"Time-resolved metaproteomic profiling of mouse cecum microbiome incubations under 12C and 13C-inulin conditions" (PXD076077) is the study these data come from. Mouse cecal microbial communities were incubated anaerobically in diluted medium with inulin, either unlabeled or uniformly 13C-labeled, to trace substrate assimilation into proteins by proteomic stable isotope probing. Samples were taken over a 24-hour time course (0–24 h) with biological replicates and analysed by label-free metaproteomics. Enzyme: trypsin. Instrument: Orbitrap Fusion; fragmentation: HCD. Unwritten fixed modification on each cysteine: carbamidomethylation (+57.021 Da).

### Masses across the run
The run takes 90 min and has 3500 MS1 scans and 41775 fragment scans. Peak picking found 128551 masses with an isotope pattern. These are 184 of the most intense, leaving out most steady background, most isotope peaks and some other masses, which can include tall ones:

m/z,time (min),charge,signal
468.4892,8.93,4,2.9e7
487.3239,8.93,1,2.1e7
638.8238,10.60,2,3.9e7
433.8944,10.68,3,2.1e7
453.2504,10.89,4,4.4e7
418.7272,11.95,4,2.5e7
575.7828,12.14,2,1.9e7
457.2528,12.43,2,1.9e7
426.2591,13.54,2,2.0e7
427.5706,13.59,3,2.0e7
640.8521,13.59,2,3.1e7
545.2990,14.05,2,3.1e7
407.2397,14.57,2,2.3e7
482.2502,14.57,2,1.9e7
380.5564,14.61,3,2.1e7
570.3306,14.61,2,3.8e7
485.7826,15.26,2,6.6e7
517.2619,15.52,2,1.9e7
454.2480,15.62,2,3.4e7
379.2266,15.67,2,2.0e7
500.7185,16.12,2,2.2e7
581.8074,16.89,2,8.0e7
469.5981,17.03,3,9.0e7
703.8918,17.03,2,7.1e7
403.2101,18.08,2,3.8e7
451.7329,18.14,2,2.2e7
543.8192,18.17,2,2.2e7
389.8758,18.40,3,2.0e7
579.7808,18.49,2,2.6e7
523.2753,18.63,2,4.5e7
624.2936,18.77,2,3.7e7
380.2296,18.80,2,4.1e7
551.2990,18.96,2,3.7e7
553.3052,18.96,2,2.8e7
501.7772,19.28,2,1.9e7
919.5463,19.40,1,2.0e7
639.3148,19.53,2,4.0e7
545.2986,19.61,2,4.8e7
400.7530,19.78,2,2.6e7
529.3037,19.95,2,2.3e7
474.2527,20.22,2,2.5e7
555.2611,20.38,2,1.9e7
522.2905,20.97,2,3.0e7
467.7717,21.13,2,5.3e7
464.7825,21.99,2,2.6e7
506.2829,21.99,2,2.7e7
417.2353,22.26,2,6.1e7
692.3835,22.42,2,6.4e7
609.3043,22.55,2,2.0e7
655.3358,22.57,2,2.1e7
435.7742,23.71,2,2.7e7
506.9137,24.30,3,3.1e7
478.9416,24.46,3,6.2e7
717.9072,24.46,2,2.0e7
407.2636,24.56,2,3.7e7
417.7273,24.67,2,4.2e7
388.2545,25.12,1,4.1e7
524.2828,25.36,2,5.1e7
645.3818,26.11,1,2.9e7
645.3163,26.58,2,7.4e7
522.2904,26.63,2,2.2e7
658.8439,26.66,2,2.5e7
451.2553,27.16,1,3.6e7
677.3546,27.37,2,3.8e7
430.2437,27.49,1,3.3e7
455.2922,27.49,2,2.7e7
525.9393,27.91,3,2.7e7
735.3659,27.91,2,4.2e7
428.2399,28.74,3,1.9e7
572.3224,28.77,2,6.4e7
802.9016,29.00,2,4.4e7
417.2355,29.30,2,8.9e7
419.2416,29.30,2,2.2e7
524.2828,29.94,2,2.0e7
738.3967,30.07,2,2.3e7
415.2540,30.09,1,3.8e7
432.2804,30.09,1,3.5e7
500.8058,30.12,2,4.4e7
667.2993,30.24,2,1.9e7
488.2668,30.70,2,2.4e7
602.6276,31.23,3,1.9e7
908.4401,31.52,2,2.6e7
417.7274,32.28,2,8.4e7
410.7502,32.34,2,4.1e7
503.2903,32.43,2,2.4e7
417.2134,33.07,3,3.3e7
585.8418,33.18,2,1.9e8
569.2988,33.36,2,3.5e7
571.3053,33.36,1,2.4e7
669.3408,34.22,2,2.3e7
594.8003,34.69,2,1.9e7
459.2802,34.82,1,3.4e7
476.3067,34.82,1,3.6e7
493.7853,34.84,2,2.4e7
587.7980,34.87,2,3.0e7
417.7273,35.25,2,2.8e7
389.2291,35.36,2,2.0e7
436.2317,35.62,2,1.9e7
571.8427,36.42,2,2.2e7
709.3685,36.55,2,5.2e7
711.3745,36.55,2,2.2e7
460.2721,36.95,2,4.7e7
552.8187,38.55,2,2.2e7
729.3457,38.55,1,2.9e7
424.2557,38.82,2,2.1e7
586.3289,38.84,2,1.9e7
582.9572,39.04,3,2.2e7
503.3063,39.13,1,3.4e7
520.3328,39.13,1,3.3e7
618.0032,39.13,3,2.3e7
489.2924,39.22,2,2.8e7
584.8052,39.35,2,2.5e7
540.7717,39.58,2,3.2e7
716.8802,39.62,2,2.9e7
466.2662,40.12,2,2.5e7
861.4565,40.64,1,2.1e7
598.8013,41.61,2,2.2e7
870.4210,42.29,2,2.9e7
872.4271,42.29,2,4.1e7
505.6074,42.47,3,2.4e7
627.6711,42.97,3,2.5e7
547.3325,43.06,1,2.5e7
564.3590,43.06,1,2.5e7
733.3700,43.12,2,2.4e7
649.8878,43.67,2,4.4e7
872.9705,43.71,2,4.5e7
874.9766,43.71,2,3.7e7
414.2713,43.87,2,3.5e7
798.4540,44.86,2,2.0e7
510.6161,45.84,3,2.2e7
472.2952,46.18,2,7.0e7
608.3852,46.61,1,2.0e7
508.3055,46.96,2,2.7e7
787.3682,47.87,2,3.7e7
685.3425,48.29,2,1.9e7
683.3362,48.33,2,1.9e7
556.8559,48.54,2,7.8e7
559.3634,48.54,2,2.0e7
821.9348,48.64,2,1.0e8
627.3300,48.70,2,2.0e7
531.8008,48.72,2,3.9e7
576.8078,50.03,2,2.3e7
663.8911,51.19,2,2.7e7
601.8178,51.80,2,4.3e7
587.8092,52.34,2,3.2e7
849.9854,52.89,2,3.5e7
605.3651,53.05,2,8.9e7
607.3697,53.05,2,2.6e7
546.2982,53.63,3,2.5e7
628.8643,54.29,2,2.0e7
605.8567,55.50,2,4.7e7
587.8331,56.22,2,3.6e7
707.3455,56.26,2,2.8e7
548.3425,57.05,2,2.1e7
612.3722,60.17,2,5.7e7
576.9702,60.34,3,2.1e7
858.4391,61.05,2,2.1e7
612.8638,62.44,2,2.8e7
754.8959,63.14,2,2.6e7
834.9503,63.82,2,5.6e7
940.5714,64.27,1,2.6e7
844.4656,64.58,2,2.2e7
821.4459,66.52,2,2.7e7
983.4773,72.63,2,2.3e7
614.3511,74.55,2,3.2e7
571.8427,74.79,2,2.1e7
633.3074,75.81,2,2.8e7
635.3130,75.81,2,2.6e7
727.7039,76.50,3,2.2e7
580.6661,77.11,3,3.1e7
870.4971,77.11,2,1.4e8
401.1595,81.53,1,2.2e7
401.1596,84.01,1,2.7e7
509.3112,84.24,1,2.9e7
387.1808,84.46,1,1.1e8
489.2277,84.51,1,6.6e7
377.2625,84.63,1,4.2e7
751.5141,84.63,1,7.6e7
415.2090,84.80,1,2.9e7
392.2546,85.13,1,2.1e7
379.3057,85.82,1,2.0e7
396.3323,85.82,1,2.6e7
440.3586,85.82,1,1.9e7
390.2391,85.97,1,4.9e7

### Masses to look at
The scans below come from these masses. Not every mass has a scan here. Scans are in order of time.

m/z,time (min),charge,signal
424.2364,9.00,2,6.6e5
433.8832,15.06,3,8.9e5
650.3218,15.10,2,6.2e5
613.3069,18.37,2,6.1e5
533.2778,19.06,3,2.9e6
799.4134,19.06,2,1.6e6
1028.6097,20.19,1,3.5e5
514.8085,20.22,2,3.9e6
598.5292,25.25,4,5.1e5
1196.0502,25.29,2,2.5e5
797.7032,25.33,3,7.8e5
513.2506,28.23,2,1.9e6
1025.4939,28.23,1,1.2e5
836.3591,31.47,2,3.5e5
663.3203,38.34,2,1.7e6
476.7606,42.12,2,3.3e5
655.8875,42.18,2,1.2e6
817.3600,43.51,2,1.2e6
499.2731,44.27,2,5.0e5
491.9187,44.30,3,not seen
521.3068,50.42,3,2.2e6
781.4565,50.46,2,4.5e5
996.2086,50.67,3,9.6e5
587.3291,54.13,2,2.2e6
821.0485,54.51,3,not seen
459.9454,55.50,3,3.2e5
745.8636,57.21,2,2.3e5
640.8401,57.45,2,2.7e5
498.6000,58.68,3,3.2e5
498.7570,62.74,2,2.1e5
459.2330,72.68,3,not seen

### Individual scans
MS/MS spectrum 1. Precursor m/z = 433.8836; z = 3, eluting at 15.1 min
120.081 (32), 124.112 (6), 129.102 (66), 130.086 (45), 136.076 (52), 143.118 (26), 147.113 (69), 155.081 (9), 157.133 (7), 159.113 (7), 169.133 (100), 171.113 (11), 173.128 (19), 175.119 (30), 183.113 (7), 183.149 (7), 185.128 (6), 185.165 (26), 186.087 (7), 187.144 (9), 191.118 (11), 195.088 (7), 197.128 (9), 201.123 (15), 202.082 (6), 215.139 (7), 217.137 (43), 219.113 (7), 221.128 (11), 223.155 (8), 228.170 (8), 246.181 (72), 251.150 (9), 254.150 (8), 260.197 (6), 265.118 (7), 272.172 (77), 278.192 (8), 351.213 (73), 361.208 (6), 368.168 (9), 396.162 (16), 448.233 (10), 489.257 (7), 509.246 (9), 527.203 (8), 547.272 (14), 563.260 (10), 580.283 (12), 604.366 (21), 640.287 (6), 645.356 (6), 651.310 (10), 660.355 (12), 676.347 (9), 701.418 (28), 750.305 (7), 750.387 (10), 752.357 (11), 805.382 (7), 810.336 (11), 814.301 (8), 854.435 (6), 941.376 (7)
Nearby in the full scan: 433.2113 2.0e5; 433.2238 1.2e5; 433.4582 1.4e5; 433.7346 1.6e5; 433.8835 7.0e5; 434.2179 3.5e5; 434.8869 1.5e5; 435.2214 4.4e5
Peak assignments: 129.102: y1-H2O; 130.086: y1-NH3; 147.113: y1; 217.137: a2; 228.170: y2-H2O; 246.181: y2; 361.208: y3; 396.162: int(SNGH); 547.272: y5; 640.287: b6; 660.355: y6; 854.435: y8
Candidate: LMSNGHIADDVK
Posterior probability: 98%

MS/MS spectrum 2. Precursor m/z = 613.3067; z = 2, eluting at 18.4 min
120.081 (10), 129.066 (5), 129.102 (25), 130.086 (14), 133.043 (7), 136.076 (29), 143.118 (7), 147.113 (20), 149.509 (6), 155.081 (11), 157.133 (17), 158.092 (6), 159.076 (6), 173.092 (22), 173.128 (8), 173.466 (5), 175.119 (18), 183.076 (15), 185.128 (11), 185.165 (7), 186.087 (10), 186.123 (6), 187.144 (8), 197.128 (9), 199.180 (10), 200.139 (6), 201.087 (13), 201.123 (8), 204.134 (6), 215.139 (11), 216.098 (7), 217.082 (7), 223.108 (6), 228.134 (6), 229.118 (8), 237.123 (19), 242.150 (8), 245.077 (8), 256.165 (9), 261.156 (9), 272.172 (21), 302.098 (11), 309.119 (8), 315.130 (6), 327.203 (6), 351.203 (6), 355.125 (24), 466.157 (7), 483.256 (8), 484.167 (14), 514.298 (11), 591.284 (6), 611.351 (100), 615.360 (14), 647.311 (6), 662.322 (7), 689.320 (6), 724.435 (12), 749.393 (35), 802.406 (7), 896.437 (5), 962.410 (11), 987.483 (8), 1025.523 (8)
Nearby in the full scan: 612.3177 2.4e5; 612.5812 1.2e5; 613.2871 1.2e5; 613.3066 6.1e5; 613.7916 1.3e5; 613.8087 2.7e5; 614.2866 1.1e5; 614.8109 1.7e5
Peak assignments: 129.102: y1-H2O; 130.086: y1-NH3; 147.113: y1; 173.092: a2; 183.076: b2-H2O; 201.087: b2; 261.156: y2; 302.098: int(GDE); 351.203: int(PPGV); 355.125: b4-H2O; 484.167: b5-H2O; 514.298: y5; 611.351: y6; 724.435: y7; 1025.523: y10
Candidate: EAGDELPPGVNK
Posterior probability: 99%

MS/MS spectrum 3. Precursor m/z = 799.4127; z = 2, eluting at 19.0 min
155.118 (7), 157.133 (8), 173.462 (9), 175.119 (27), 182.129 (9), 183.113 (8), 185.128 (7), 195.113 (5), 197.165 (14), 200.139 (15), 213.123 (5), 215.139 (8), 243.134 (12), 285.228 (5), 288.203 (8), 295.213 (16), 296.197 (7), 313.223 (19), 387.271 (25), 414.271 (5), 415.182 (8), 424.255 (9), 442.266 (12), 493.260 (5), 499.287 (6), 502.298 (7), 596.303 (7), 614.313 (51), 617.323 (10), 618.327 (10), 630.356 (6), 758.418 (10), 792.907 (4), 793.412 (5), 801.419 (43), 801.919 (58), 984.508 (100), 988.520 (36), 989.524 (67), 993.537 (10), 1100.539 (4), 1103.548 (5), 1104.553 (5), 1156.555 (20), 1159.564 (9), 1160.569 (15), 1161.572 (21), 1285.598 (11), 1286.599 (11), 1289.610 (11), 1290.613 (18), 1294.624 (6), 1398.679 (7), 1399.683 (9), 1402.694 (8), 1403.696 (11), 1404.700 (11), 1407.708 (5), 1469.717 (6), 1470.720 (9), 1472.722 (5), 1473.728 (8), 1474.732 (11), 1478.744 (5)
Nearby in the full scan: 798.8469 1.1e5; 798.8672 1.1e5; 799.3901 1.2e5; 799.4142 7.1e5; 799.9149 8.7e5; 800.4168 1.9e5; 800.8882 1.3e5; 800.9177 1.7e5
Peak assignments: 157.133: int(AL-CO); 175.119: y1; 182.129: b2-H2O; 183.113: b2-NH3; 185.128: int(AL); 200.139: b2; 215.139: int(LE-CO); 243.134: int(LE); 285.228: a3; 288.203: y2; 295.213: b3-H2O; 296.197: b3-NH3; 313.223: b3; 387.271: y3; 414.271: a4; 415.182: int(LEGD); 424.255: b4-H2O; 442.266: b4; 499.287: b5; 502.298: y4; 596.303: b6-H2O; 614.313: b6; 630.356: y5; 758.418: y6; 984.508: y8; 1156.555: y10; 1285.598: y11; 1286.599: y11 M+1; 1398.679: y12; 1399.683: y12 M+1; 1469.717: y13; 1470.720: y13 M+1
Candidate: KALEGDPEQQDVIR
Posterior probability: 99%

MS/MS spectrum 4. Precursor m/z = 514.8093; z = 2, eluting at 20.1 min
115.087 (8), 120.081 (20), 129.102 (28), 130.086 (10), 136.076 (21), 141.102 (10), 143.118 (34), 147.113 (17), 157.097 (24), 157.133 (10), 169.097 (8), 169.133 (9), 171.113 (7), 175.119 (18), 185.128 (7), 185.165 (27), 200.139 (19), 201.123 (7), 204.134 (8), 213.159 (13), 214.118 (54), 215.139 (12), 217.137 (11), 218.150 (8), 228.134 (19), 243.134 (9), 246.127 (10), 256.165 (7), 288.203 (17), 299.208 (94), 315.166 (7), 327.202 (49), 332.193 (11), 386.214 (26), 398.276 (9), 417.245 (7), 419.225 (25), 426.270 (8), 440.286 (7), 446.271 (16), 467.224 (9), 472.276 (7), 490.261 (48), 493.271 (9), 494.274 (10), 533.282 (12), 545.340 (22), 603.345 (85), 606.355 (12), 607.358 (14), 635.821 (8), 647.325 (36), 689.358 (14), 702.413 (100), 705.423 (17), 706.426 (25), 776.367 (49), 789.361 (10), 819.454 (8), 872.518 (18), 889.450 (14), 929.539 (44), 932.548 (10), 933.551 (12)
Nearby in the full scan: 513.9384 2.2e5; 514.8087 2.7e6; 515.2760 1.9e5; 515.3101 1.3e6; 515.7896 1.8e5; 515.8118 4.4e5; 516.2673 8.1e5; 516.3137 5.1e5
Peak assignments: 129.102: a2; 130.086: y1-NH3; 143.118: int(GI-CO); 147.113: y1; 157.097: b2; 157.133: int(LA-CO); 171.113: int(GI); 185.128: int(LA); 185.165: int(IV-CO); 200.139: y2-H2O; 201.123: y2-NH3; 213.159: int(IV); 214.118: b3; 218.150: y2; 228.134: int(GGI); 299.208: a4; 315.166: y3-NH3; 327.202: b4; 332.193: y3; 398.276: a5; 419.225: y4; 426.270: b5; 490.261: y5; 603.345: y6; 702.413: y7; 872.518: y9; 929.539: y10
Candidate: VGGIVLASNAK
Posterior probability: 99%

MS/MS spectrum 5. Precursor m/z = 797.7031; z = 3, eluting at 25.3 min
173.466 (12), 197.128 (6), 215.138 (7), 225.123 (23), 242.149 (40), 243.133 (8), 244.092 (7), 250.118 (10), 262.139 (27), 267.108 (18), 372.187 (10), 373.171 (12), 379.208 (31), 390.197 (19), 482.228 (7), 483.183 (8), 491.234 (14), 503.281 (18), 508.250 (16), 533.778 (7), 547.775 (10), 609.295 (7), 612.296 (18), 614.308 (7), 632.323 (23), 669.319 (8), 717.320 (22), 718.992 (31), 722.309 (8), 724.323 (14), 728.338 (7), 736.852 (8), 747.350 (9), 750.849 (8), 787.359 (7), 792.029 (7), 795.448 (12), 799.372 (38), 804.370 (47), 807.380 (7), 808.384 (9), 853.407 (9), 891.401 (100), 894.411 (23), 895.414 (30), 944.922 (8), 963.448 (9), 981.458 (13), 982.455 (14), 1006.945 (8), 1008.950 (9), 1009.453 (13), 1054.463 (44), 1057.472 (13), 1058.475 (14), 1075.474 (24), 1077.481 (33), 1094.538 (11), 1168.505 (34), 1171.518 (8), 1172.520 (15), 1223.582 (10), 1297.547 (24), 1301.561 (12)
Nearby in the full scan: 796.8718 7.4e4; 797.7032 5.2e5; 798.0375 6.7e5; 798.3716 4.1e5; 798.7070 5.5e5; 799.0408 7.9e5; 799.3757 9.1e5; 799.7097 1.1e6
Peak assignments: 215.138: int(EI-CO); 225.123: b2-NH3; 242.149: b2; 243.133: int(EI); 244.092: int(EN); 262.139: y2; 267.108: int(HE); 372.187: y3-H2O; 373.171: y3-NH3; 379.208: b3; 390.197: y3; 482.228: b8-H2O++; 483.183: int(HETD); 491.234: b8++; 503.281: y4; 508.250: b4; 547.775: b9++; 609.295: b5; 612.296: b10++; 614.308: y5-H2O; 632.323: y5; 669.319: b11++; 717.320: y18+++; 724.323: b6; 747.350: y6; 750.849: b12++; 792.029: precursor-NH3+++; 804.370: y7; 891.401: y8; 963.448: b8-H2O; 981.458: b8; 982.455: b8 M+1; 1006.945: y17++; 1054.463: y9; 1075.474: y18++; 1094.538: b9; 1168.505: y10; 1223.582: b10; 1297.547: y11
Candidate: IQHETDKEIENYSGDELQDK
Posterior probability: 99%

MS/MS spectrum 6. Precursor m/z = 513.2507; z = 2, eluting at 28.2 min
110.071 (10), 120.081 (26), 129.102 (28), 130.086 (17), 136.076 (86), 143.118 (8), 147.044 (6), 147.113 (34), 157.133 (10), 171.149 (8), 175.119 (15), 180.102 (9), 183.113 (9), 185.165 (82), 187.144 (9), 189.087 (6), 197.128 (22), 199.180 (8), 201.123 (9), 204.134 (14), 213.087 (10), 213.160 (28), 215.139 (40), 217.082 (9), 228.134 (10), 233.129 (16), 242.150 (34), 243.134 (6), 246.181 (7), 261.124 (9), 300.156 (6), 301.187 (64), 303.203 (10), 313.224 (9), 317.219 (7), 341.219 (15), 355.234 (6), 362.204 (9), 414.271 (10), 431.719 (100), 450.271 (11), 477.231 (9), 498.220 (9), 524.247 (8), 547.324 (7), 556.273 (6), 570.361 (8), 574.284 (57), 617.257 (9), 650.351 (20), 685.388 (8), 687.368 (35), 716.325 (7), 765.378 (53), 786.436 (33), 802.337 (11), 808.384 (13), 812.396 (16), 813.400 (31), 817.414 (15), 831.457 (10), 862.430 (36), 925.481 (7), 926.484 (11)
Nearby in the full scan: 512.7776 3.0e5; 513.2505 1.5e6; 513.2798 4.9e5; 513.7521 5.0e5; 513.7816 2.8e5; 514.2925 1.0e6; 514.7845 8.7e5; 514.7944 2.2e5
Peak assignments: 120.081: immonium F; 129.102: y1-H2O; 130.086: y1-NH3; 136.076: immonium Y; 147.113: y1; 233.129: a2; 246.181: y2; 261.124: b2; 300.156: int(EAV); 317.219: y3; 431.719: y8++; 617.257: int(PN(+0.98)GFEA); 650.351: y6; 765.378: y7; 862.430: y8
Candidate: YPN(+0.98)GFEAVK
Posterior probability: 99%

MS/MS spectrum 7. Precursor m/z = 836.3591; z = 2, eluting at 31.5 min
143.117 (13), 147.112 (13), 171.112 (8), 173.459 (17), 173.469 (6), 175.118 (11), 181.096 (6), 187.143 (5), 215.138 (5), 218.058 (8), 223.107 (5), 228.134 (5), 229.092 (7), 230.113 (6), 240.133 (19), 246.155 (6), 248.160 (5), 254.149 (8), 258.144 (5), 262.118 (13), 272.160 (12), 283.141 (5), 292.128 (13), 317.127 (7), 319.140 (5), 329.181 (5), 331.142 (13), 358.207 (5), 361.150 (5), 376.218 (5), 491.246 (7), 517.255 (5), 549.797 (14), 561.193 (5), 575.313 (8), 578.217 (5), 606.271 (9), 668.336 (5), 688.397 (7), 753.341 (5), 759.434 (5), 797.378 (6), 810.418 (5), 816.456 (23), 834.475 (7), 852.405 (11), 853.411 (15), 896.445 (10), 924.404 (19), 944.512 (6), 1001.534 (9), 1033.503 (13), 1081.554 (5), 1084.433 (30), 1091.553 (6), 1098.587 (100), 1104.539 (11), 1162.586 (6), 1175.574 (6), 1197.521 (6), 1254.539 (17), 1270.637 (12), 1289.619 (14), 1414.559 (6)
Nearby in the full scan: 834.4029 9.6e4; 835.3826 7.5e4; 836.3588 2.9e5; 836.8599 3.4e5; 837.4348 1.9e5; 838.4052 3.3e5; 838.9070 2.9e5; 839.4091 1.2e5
Peak assignments: 147.112: y1; 240.133: b3-H2O; 248.160: y2; 258.144: b3; 317.127: int(VCG); 319.140: int(GNF); 331.142: int(CGL); 358.207: y3-H2O; 376.218: y3; 491.246: y4; 606.271: y5; 753.341: y6; 924.404: y8; 1084.433: y9; 1197.521: y10; 1254.539: y11; 1414.559: y12
Candidate: GTVCGLCGNFDDQTK
Posterior probability: 99%

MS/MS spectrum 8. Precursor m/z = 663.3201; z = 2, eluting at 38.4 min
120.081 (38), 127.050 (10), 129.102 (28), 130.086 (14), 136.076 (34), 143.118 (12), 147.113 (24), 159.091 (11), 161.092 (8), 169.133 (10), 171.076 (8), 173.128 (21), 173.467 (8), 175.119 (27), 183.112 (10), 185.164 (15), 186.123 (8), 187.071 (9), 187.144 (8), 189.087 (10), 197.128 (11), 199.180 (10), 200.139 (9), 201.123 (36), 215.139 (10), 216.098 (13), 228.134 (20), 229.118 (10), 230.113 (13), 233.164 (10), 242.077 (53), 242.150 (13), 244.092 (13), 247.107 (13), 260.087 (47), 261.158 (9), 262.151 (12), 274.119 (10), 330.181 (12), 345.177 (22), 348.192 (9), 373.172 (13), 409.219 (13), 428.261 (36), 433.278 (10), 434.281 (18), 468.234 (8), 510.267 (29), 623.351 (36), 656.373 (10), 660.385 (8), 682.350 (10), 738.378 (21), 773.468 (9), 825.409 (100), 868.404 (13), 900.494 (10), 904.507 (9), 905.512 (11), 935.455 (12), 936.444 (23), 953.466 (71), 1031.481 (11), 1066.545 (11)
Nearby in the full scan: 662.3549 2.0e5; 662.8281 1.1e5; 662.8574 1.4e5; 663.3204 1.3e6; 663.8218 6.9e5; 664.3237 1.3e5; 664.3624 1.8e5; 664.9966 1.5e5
Peak assignments: 120.081: immonium F; 127.050: b2-H2O; 175.119: y1; 187.144: int(IT-CO); 197.128: int(IT-H2O); 201.123: int(DL-CO); 215.139: int(IT); 216.098: int(QS); 229.118: int(DL); 242.077: b3-H2O; 242.150: int(LQ); 260.087: b3; 262.151: y2; 345.177: a4; 373.172: b4; 409.219: y3; 468.234: y8-H2O++; 510.267: y4; 623.351: y5; 738.378: y6; 825.409: y7; 935.455: y8-H2O; 936.444: y8-NH3; 953.466: y8; 1066.545: y9
Candidate: GSDLQSDITFSR
Posterior probability: 99%

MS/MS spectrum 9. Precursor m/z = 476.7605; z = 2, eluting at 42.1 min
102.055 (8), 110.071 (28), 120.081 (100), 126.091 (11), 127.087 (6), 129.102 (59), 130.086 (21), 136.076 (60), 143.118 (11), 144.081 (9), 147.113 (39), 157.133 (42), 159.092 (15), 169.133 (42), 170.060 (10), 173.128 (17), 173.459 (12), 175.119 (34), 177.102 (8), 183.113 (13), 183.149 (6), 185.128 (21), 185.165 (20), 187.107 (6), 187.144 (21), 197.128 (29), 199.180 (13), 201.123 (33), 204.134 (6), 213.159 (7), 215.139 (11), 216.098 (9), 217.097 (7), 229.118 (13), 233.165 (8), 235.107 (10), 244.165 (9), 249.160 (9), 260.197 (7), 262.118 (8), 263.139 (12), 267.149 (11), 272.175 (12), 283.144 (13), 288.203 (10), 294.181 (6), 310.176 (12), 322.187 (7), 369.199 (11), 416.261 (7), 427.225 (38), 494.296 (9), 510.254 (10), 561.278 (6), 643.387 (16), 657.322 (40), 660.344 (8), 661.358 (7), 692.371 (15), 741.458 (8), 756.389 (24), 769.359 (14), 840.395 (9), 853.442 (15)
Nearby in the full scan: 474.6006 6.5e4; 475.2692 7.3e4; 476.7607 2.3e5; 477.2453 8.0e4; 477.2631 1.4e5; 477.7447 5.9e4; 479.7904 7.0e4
Peak assignments: 102.055: immonium E; 120.081: immonium F; 129.102: y1-H2O; 130.086: y1-NH3; 147.113: y1; 169.133: a2; 197.128: b2; 427.225: y7++; 510.254: y4; 657.322: y5; 756.389: y6; 853.442: y7
Candidate: VPVFSFEK
Posterior probability: 99%

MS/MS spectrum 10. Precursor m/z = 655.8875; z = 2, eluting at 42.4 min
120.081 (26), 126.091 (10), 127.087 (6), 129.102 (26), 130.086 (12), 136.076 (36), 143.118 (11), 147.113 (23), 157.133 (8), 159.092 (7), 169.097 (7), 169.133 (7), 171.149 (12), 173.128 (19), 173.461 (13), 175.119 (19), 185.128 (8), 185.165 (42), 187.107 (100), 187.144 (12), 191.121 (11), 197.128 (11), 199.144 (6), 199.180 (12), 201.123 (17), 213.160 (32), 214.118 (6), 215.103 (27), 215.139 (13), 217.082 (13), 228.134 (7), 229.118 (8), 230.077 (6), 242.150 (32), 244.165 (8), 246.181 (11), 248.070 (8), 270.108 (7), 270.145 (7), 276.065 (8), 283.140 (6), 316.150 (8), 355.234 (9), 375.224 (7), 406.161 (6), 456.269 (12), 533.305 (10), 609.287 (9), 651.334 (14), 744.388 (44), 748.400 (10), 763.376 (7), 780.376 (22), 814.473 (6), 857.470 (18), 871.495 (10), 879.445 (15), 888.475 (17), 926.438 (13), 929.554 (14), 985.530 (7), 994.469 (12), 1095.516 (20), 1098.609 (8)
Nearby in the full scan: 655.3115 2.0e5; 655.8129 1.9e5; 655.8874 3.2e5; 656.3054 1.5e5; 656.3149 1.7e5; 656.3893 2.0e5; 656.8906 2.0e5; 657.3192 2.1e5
Peak assignments: 129.102: y1-H2O; 130.086: y1-NH3; 147.113: y1; 185.165: a2; 213.160: b2; 246.181: y2; 283.140: int(PAN); 316.150: int(SEV); 355.234: int(IIQ); 375.224: y3; 744.388: y7; 857.470: y8; 985.530: y9; 1098.609: y10
Candidate: VIIQLPANSEVK
Posterior probability: 99%

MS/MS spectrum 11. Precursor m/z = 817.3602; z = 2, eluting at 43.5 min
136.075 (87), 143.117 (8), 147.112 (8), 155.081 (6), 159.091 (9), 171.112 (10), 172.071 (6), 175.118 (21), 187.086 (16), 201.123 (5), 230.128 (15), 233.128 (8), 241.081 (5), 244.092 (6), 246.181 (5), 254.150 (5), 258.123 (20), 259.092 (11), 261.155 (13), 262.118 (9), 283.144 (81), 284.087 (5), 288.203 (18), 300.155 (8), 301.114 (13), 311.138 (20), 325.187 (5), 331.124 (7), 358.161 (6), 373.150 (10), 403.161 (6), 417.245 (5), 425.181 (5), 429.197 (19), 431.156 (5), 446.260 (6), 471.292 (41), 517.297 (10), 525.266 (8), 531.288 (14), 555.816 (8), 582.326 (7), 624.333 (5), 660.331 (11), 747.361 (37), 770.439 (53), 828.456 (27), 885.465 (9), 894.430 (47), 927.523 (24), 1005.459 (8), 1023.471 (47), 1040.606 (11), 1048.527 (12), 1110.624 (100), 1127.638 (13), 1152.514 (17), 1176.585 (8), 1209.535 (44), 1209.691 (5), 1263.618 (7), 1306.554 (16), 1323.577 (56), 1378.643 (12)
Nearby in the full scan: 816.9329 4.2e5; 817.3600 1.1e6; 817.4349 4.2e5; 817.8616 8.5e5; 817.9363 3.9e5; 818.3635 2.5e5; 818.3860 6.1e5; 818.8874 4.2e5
Peak assignments: 136.075: immonium Y; 172.071: int(NG); 175.118: y1; 241.081: int(EE-H2O); 244.092: int(EN); 259.092: int(EE); 262.118: int(FN); 283.144: a2; 288.203: y2; 301.114: int(NGE); 311.138: b2; 331.124: int(SEN); 417.245: y3; 425.181: b3; 531.288: y4; 660.331: y5; 747.361: y6; 894.430: y7; 1005.459: y8-H2O; 1023.471: y8; 1152.514: y9; 1209.535: y10; 1306.554: y11-NH3; 1323.577: y11
Candidate: YFNGEEFSENEIR
Posterior probability: 99%
Looks chimeric with: STGPYSLVTQQPLGGK (2+), giving 147.112: y1; 261.155: y3; 471.292: y5; 828.456: y8; 927.523: y9; 1040.606: y10; 1127.638: y11

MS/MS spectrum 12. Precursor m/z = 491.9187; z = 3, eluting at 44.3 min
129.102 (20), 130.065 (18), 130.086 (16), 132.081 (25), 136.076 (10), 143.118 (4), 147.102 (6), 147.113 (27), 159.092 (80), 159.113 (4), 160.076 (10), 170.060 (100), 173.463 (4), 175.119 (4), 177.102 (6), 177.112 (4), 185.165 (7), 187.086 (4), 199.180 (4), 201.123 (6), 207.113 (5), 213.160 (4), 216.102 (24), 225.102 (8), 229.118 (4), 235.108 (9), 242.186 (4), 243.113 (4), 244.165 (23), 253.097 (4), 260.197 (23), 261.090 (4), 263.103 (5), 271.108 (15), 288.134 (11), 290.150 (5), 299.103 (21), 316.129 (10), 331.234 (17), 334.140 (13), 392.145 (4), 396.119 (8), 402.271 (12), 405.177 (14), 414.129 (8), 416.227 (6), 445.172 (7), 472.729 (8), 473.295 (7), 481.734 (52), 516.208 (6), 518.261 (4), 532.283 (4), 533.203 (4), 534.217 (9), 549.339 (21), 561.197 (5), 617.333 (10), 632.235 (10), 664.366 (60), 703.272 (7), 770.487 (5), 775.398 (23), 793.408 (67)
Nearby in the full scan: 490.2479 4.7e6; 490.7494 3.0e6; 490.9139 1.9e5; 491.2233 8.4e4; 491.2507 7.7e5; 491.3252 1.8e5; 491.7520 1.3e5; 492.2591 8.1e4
Peak assignments: 129.102: y1-H2O; 130.086: y1-NH3; 136.076: immonium Y; 147.113: y1; 244.165: y2; 617.333: y5
Candidate: KFNYDSVMEIPK as its M+3 isotope
Posterior probability: 35%
Alternative assignments: something else [65%]

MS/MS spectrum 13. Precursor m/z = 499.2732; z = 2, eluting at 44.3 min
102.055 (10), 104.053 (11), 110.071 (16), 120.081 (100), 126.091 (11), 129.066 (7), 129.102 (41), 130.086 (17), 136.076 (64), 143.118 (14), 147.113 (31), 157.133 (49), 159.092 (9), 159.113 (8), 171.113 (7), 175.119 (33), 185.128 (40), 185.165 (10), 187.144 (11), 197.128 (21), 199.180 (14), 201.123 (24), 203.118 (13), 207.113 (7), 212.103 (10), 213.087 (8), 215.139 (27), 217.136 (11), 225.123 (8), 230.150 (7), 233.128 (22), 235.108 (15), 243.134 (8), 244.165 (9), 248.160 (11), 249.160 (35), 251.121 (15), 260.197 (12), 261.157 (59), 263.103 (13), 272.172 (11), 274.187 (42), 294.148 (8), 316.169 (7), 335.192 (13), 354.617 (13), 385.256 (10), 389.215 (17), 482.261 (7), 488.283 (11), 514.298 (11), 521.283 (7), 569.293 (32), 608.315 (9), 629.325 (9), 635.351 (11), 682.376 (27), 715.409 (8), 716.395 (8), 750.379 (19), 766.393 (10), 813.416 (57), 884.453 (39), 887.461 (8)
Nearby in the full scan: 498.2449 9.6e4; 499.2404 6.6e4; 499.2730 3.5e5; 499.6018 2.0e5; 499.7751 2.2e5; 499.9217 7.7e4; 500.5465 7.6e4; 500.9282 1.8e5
Peak assignments: 104.053: immonium M; 120.081: immonium F; 129.102: y1-H2O; 130.086: y1-NH3; 147.113: y1; 157.133: a2; 185.128: b2; 230.150: y2-H2O; 248.160: y2; 316.169: b3; 335.192: y3; 482.261: y4; 569.293: y5; 682.376: y6; 750.379: b7; 813.416: y7; 884.453: y8
Candidate: IAMLSFSTK
Posterior probability: 99%

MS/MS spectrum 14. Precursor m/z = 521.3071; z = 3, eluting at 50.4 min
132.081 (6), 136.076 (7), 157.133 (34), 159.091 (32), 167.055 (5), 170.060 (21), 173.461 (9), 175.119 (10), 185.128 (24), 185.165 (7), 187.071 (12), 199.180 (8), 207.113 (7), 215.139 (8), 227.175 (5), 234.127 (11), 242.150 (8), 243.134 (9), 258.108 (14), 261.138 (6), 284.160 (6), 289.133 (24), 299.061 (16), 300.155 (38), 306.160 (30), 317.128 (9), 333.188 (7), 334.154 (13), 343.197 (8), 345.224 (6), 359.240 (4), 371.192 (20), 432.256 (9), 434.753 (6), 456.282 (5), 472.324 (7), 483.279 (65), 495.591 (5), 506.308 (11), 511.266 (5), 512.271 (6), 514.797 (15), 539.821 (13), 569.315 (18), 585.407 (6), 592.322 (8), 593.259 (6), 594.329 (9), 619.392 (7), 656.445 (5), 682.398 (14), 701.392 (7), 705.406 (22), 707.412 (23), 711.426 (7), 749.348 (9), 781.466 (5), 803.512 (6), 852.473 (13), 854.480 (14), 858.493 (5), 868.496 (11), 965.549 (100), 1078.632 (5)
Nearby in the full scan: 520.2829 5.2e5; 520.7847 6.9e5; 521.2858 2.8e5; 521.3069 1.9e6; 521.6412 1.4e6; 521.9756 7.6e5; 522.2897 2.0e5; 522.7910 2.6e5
Peak assignments: 157.133: a2; 175.119: y1; 185.128: b2; 187.071: int(GE); 199.180: int(LL-CO); 215.139: int(EL-CO); 227.175: int(LL); 242.150: b3; 243.134: int(EL); 258.108: int(AGE); 284.160: int(PSV); 300.155: int(GEL); 333.188: y3; 343.197: a4; 371.192: b4; 432.256: y4; 434.753: y8++; 483.279: y9++; 539.821: y10++; 569.315: y5; 682.398: y6; 781.466: y7; 868.496: y8; 965.549: y9; 1078.632: y10
Candidate: IAGELLPSVIHVSAR
Posterior probability: 99%

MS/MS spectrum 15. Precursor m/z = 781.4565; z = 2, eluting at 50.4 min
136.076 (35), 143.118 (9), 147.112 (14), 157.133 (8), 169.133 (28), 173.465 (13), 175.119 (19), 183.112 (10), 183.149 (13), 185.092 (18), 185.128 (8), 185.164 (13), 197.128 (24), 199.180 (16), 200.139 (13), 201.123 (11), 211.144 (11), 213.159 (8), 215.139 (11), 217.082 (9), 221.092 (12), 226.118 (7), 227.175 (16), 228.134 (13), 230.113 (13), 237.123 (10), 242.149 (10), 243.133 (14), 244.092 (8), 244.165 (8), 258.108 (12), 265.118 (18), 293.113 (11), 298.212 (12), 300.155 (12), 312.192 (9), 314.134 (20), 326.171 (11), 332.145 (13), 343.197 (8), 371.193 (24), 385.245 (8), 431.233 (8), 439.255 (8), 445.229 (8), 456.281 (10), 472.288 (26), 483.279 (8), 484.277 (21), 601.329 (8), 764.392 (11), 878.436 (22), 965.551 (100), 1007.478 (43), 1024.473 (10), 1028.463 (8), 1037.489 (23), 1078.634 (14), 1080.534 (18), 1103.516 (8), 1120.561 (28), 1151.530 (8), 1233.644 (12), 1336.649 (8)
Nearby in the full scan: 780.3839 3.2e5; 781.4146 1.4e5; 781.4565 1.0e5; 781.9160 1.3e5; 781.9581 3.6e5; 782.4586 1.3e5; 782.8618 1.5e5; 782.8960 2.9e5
The same neutral mass as scan 14, in a different charge state and at about the same time. Shared peaks include scan 14's b2, b3, b4, y1, y9, y9++ and y10.
Peak assignments: 157.133: a2; 175.119: y1; 185.128: b2; 242.149: b3; 258.108: int(AGE); 300.155: int(GEL); 343.197: a4; 371.193: b4; 456.281: a5; 483.279: y9++; 484.277: b5; 965.551: y9; 1078.634: y10
Candidate: IAGELLPSVIHVSAR
Posterior probability: 90%

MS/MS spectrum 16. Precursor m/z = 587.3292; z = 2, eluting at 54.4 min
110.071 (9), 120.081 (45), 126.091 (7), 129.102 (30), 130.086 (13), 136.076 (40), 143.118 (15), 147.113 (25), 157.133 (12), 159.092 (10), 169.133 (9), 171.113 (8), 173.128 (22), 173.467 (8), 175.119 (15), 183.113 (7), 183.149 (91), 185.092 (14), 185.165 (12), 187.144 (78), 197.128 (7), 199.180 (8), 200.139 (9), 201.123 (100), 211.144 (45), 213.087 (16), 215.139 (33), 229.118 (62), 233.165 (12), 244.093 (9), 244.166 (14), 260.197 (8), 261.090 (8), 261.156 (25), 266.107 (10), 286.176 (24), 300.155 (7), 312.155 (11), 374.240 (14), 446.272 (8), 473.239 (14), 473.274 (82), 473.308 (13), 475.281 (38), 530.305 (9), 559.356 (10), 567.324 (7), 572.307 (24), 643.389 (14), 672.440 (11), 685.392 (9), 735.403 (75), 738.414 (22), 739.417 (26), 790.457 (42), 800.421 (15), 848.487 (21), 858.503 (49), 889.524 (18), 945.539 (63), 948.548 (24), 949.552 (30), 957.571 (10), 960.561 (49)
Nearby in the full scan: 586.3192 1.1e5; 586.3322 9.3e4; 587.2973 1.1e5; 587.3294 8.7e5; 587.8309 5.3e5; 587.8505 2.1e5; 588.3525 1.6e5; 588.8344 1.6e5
Peak assignments: 120.081: immonium F; 129.102: y1-H2O; 130.086: y1-NH3; 147.113: y1; 201.123: a2; 229.118: b2; 261.156: y2; 374.240: y3; 473.239: int(PIFD); 473.274: y8++; 473.308: y4; 572.307: int(PIFDV); 685.392: int(PIFDVI); 735.403: y6; 800.421: b7; 848.487: y7; 945.539: y8
Candidate: VEPIFDVINK
Posterior probability: 99%

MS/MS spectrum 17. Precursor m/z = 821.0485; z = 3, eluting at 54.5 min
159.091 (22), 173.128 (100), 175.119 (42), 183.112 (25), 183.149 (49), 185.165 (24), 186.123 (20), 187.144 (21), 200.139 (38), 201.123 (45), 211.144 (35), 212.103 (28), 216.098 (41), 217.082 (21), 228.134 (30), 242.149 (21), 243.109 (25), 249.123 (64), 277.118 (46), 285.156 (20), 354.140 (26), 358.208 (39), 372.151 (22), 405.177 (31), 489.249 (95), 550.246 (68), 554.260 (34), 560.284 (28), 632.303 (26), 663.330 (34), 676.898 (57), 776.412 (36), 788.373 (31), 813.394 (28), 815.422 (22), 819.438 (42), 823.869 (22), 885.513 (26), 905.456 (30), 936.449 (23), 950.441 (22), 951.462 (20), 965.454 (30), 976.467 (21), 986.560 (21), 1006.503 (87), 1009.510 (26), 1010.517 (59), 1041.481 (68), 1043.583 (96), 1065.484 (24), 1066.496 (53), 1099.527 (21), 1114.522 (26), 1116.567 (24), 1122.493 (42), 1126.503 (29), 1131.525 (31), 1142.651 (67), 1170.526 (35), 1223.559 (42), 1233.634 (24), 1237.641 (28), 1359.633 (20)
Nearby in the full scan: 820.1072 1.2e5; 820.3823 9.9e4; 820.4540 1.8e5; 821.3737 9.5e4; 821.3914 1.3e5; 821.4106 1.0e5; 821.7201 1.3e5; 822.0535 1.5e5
Peak assignments: 211.144: b2-NH3; 489.249: y4; 560.284: y5; 936.449: b8; 950.441: y9; 1065.484: b9; 1066.496: b9 M+1; 1122.493: y11; 1223.559: b11
Candidate: KVLEDMGYETGLGDEGGFAPNMK as its M+3 isotope
Posterior probability: 90%

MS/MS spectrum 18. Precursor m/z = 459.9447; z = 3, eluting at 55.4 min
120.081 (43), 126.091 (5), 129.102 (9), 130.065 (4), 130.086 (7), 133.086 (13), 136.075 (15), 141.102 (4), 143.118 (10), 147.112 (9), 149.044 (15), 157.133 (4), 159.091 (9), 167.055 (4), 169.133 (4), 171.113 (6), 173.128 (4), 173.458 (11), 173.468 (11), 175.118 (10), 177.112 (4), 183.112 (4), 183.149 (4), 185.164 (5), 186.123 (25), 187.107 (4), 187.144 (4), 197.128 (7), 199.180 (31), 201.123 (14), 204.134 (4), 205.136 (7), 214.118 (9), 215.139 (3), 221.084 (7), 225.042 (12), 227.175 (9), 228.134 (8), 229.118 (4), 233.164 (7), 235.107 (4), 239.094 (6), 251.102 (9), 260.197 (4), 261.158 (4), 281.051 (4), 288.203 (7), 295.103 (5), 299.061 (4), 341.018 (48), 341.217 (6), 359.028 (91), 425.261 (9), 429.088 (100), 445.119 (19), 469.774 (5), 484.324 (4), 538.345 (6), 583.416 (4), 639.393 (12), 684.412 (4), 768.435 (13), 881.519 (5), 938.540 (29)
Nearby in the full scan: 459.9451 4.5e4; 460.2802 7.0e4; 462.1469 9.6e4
Peak assignments: 175.118: y1; 199.180: a2; 227.175: b2; 288.203: y2; 341.217: b3; 425.261: y3; 469.774: y8++; 538.345: y4; 639.393: y5; 768.435: y6; 881.519: y7; 938.540: y8
Candidate: LLNVGLETLHLR
Posterior probability: 99%

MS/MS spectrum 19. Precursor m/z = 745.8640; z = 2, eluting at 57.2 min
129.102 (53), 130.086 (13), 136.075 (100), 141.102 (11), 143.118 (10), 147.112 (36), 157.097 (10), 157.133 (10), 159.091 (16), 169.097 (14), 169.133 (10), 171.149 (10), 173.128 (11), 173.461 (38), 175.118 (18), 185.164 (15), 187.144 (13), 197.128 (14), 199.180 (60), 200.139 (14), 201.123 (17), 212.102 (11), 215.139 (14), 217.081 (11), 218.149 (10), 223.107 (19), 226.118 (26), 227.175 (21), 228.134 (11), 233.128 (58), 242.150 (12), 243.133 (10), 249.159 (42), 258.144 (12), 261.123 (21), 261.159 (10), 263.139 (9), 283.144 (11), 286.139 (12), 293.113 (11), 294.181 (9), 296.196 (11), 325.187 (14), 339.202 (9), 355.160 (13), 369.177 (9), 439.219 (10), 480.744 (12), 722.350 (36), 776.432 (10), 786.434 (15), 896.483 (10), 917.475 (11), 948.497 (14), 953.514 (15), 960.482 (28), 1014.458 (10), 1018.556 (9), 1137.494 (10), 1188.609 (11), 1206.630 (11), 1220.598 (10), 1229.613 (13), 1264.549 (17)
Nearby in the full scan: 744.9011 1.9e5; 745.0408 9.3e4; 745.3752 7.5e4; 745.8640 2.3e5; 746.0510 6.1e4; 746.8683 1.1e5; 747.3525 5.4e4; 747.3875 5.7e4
Peak assignments: 129.102: y1-H2O; 130.086: y1-NH3; 136.075: immonium Y; 147.112: y1; 159.091: immonium W; 199.180: a2; 227.175: b2; 258.144: y2-H2O; 296.196: b3-H2O; 439.219: y3; 722.350: y5; 1014.458: y7; 1264.549: y9
Candidate: LLSYYEPWYEK
Posterior probability: 99%

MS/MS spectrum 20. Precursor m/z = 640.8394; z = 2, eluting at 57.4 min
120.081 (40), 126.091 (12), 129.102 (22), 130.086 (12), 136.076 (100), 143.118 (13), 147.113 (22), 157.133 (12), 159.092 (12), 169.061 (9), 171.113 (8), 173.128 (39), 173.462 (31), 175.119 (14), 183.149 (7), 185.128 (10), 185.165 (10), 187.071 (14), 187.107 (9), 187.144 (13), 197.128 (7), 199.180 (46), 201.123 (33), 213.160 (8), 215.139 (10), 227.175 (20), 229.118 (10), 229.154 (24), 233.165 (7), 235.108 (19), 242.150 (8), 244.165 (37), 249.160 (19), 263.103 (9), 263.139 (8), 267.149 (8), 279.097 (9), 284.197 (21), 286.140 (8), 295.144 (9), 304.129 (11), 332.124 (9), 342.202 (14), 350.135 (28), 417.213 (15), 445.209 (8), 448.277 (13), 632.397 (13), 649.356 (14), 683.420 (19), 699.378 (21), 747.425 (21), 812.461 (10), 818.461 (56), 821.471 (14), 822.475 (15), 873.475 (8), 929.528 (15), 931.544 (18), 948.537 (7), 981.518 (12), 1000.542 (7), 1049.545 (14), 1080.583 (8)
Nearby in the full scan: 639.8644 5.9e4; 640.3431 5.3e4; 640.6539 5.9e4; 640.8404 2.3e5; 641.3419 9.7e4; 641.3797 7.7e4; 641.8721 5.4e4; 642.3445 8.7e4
Peak assignments: 129.102: y1-H2O; 130.086: y1-NH3; 136.076: immonium Y; 147.113: y1; 169.061: b2-H2O; 187.071: b2; 332.124: b3-H2O; 350.135: b3; 445.209: b4-H2O; 448.277: y4; 632.397: y6; 747.425: y7; 818.461: y8; 931.544: y9
Candidate: EGYIADAISTLK
Posterior probability: 99%

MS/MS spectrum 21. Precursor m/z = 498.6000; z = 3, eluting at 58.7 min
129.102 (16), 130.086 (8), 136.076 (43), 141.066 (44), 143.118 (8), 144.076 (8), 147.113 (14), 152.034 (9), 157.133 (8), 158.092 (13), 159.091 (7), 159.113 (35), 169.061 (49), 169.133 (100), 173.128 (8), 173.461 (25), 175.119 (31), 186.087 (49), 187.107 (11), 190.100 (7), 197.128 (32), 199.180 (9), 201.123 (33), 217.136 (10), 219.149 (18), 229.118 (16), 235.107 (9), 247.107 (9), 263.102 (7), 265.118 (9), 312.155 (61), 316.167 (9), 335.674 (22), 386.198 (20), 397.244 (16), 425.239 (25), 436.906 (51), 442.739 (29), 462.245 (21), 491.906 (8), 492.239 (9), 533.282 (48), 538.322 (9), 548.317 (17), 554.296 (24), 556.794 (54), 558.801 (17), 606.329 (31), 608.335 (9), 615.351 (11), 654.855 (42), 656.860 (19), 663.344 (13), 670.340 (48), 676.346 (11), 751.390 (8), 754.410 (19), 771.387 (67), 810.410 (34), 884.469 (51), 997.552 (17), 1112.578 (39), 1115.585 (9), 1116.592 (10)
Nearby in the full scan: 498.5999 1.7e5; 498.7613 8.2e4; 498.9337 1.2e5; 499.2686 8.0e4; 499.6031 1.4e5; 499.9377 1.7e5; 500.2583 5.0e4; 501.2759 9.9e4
Peak assignments: 158.092: a2; 159.091: immonium W; 169.061: b2-NH3; 169.133: int(PV-CO); 175.119: y1; 186.087: b2; 197.128: int(PV); 201.123: int(DI-CO); 229.118: int(DI); 312.155: int(PVD); 335.674: y5++; 386.198: y6++; 425.239: int(PVDI); 436.906: y11+++; 442.739: y7++; 462.245: y3; 533.282: y4; 538.322: int(PVDIL); 556.794: y9++; 606.329: y10++; 654.855: y11++; 670.340: y5; 771.387: y6; 884.469: y7; 997.552: y8; 1112.578: y9; 1115.585: b11-H2O; 1116.592: b11-H2O M+1
Candidate: ANPVDILTHATWR
Posterior probability: 99%

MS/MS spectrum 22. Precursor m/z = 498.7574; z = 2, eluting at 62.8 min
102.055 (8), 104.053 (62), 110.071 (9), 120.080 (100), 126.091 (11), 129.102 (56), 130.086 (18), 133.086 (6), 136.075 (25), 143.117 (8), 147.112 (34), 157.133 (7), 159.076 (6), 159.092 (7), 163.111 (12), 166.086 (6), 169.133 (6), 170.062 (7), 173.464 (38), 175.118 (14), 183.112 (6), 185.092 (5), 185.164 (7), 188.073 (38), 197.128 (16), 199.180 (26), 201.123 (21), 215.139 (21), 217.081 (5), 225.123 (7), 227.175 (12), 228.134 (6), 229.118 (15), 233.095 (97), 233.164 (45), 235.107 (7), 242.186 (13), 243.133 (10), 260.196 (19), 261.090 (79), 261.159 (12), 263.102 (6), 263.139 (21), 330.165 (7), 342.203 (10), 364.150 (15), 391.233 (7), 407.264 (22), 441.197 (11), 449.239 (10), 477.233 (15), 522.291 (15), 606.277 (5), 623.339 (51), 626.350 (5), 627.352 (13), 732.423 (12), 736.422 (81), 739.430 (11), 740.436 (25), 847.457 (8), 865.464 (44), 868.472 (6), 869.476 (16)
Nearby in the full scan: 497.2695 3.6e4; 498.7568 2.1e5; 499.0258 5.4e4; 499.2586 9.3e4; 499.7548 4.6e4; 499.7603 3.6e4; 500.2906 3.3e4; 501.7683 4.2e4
Peak assignments: 102.055: immonium E; 104.053: immonium M; 120.080: immonium F; 129.102: y1-H2O; 130.086: y1-NH3; 147.112: y1; 197.128: int(IT-H2O); 215.139: int(IT); 217.081: int(TD); 225.123: int(EI-H2O); 233.095: a2; 233.164: int(FL-CO); 235.107: int(DF-CO); 242.186: y2-H2O; 243.133: int(EI); 260.196: y2; 261.090: b2; 261.159: int(FL); 263.102: int(DF); 330.165: int(ITD); 364.150: int(TDF); 407.264: y3; 477.233: int(ITDF); 522.291: y4; 623.339: y5; 736.422: y6; 847.457: y7-H2O; 865.464: y7
Candidate: MEITDFLK
Posterior probability: 99%

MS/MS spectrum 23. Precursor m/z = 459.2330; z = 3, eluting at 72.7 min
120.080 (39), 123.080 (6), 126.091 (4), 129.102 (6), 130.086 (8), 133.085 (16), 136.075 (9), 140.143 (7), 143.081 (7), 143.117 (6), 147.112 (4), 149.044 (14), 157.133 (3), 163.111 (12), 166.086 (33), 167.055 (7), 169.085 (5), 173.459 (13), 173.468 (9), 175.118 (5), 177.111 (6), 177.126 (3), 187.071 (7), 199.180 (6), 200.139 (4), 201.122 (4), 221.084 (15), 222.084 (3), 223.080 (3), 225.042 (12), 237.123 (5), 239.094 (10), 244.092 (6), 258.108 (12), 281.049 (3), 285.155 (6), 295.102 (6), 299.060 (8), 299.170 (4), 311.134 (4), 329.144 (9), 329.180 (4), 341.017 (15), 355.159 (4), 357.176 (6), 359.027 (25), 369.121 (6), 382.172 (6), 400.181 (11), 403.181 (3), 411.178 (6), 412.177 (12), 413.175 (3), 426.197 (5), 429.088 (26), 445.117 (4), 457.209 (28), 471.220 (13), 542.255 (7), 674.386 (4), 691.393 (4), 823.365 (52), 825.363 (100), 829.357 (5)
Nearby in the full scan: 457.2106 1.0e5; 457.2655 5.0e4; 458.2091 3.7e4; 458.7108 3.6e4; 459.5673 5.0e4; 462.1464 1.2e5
Peak assignments: 120.080: immonium F; 143.081: b2; 166.086: y1; 237.123: y2; 244.092: int(GEG); 258.108: b3; 285.155: int(AAAA); 299.170: int(GLQ); 311.134: b4-H2O; 329.144: b4; 357.176: int(IGEG); 382.172: b5-H2O; 400.181: b5; 471.220: b6; 542.255: b7
Candidate: AADAAAAIGEGLQAF
Posterior probability: 99%

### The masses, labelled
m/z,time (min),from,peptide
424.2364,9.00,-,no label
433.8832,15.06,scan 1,LMSNGHIADDVK
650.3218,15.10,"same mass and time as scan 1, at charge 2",LMSNGHIADDVK
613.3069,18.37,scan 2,EAGDELPPGVNK
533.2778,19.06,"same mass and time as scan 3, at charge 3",KALEGDPEQQDVIR
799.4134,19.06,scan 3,KALEGDPEQQDVIR
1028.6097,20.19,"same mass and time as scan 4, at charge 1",VGGIVLASNAK
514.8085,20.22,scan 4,VGGIVLASNAK
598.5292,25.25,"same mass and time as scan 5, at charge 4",IQHETDKEIENYSGDELQDK
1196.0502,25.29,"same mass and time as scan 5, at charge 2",IQHETDKEIENYSGDELQDK
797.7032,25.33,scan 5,IQHETDKEIENYSGDELQDK
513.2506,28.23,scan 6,YPN(+0.98)GFEAVK
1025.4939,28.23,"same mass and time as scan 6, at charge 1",YPN(+0.98)GFEAVK
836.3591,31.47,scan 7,GTVCGLCGNFDDQTK
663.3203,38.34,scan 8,GSDLQSDITFSR
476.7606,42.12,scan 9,VPVFSFEK
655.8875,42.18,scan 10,VIIQLPANSEVK
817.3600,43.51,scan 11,YFNGEEFSENEIR
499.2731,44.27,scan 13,IAMLSFSTK
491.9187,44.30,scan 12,KFNYDSVMEIPK as its M+3 isotope (only a guess)
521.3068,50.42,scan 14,IAGELLPSVIHVSAR
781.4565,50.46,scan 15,IAGELLPSVIHVSAR
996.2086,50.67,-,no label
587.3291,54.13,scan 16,VEPIFDVINK
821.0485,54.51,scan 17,KVLEDMGYETGLGDEGGFAPNMK as its M+3 isotope
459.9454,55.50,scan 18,LLNVGLETLHLR
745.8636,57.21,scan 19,LLSYYEPWYEK
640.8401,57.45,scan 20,EGYIADAISTLK
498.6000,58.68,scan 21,ANPVDILTHATWR
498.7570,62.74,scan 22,MEITDFLK
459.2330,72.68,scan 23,AADAAAAIGEGLQAF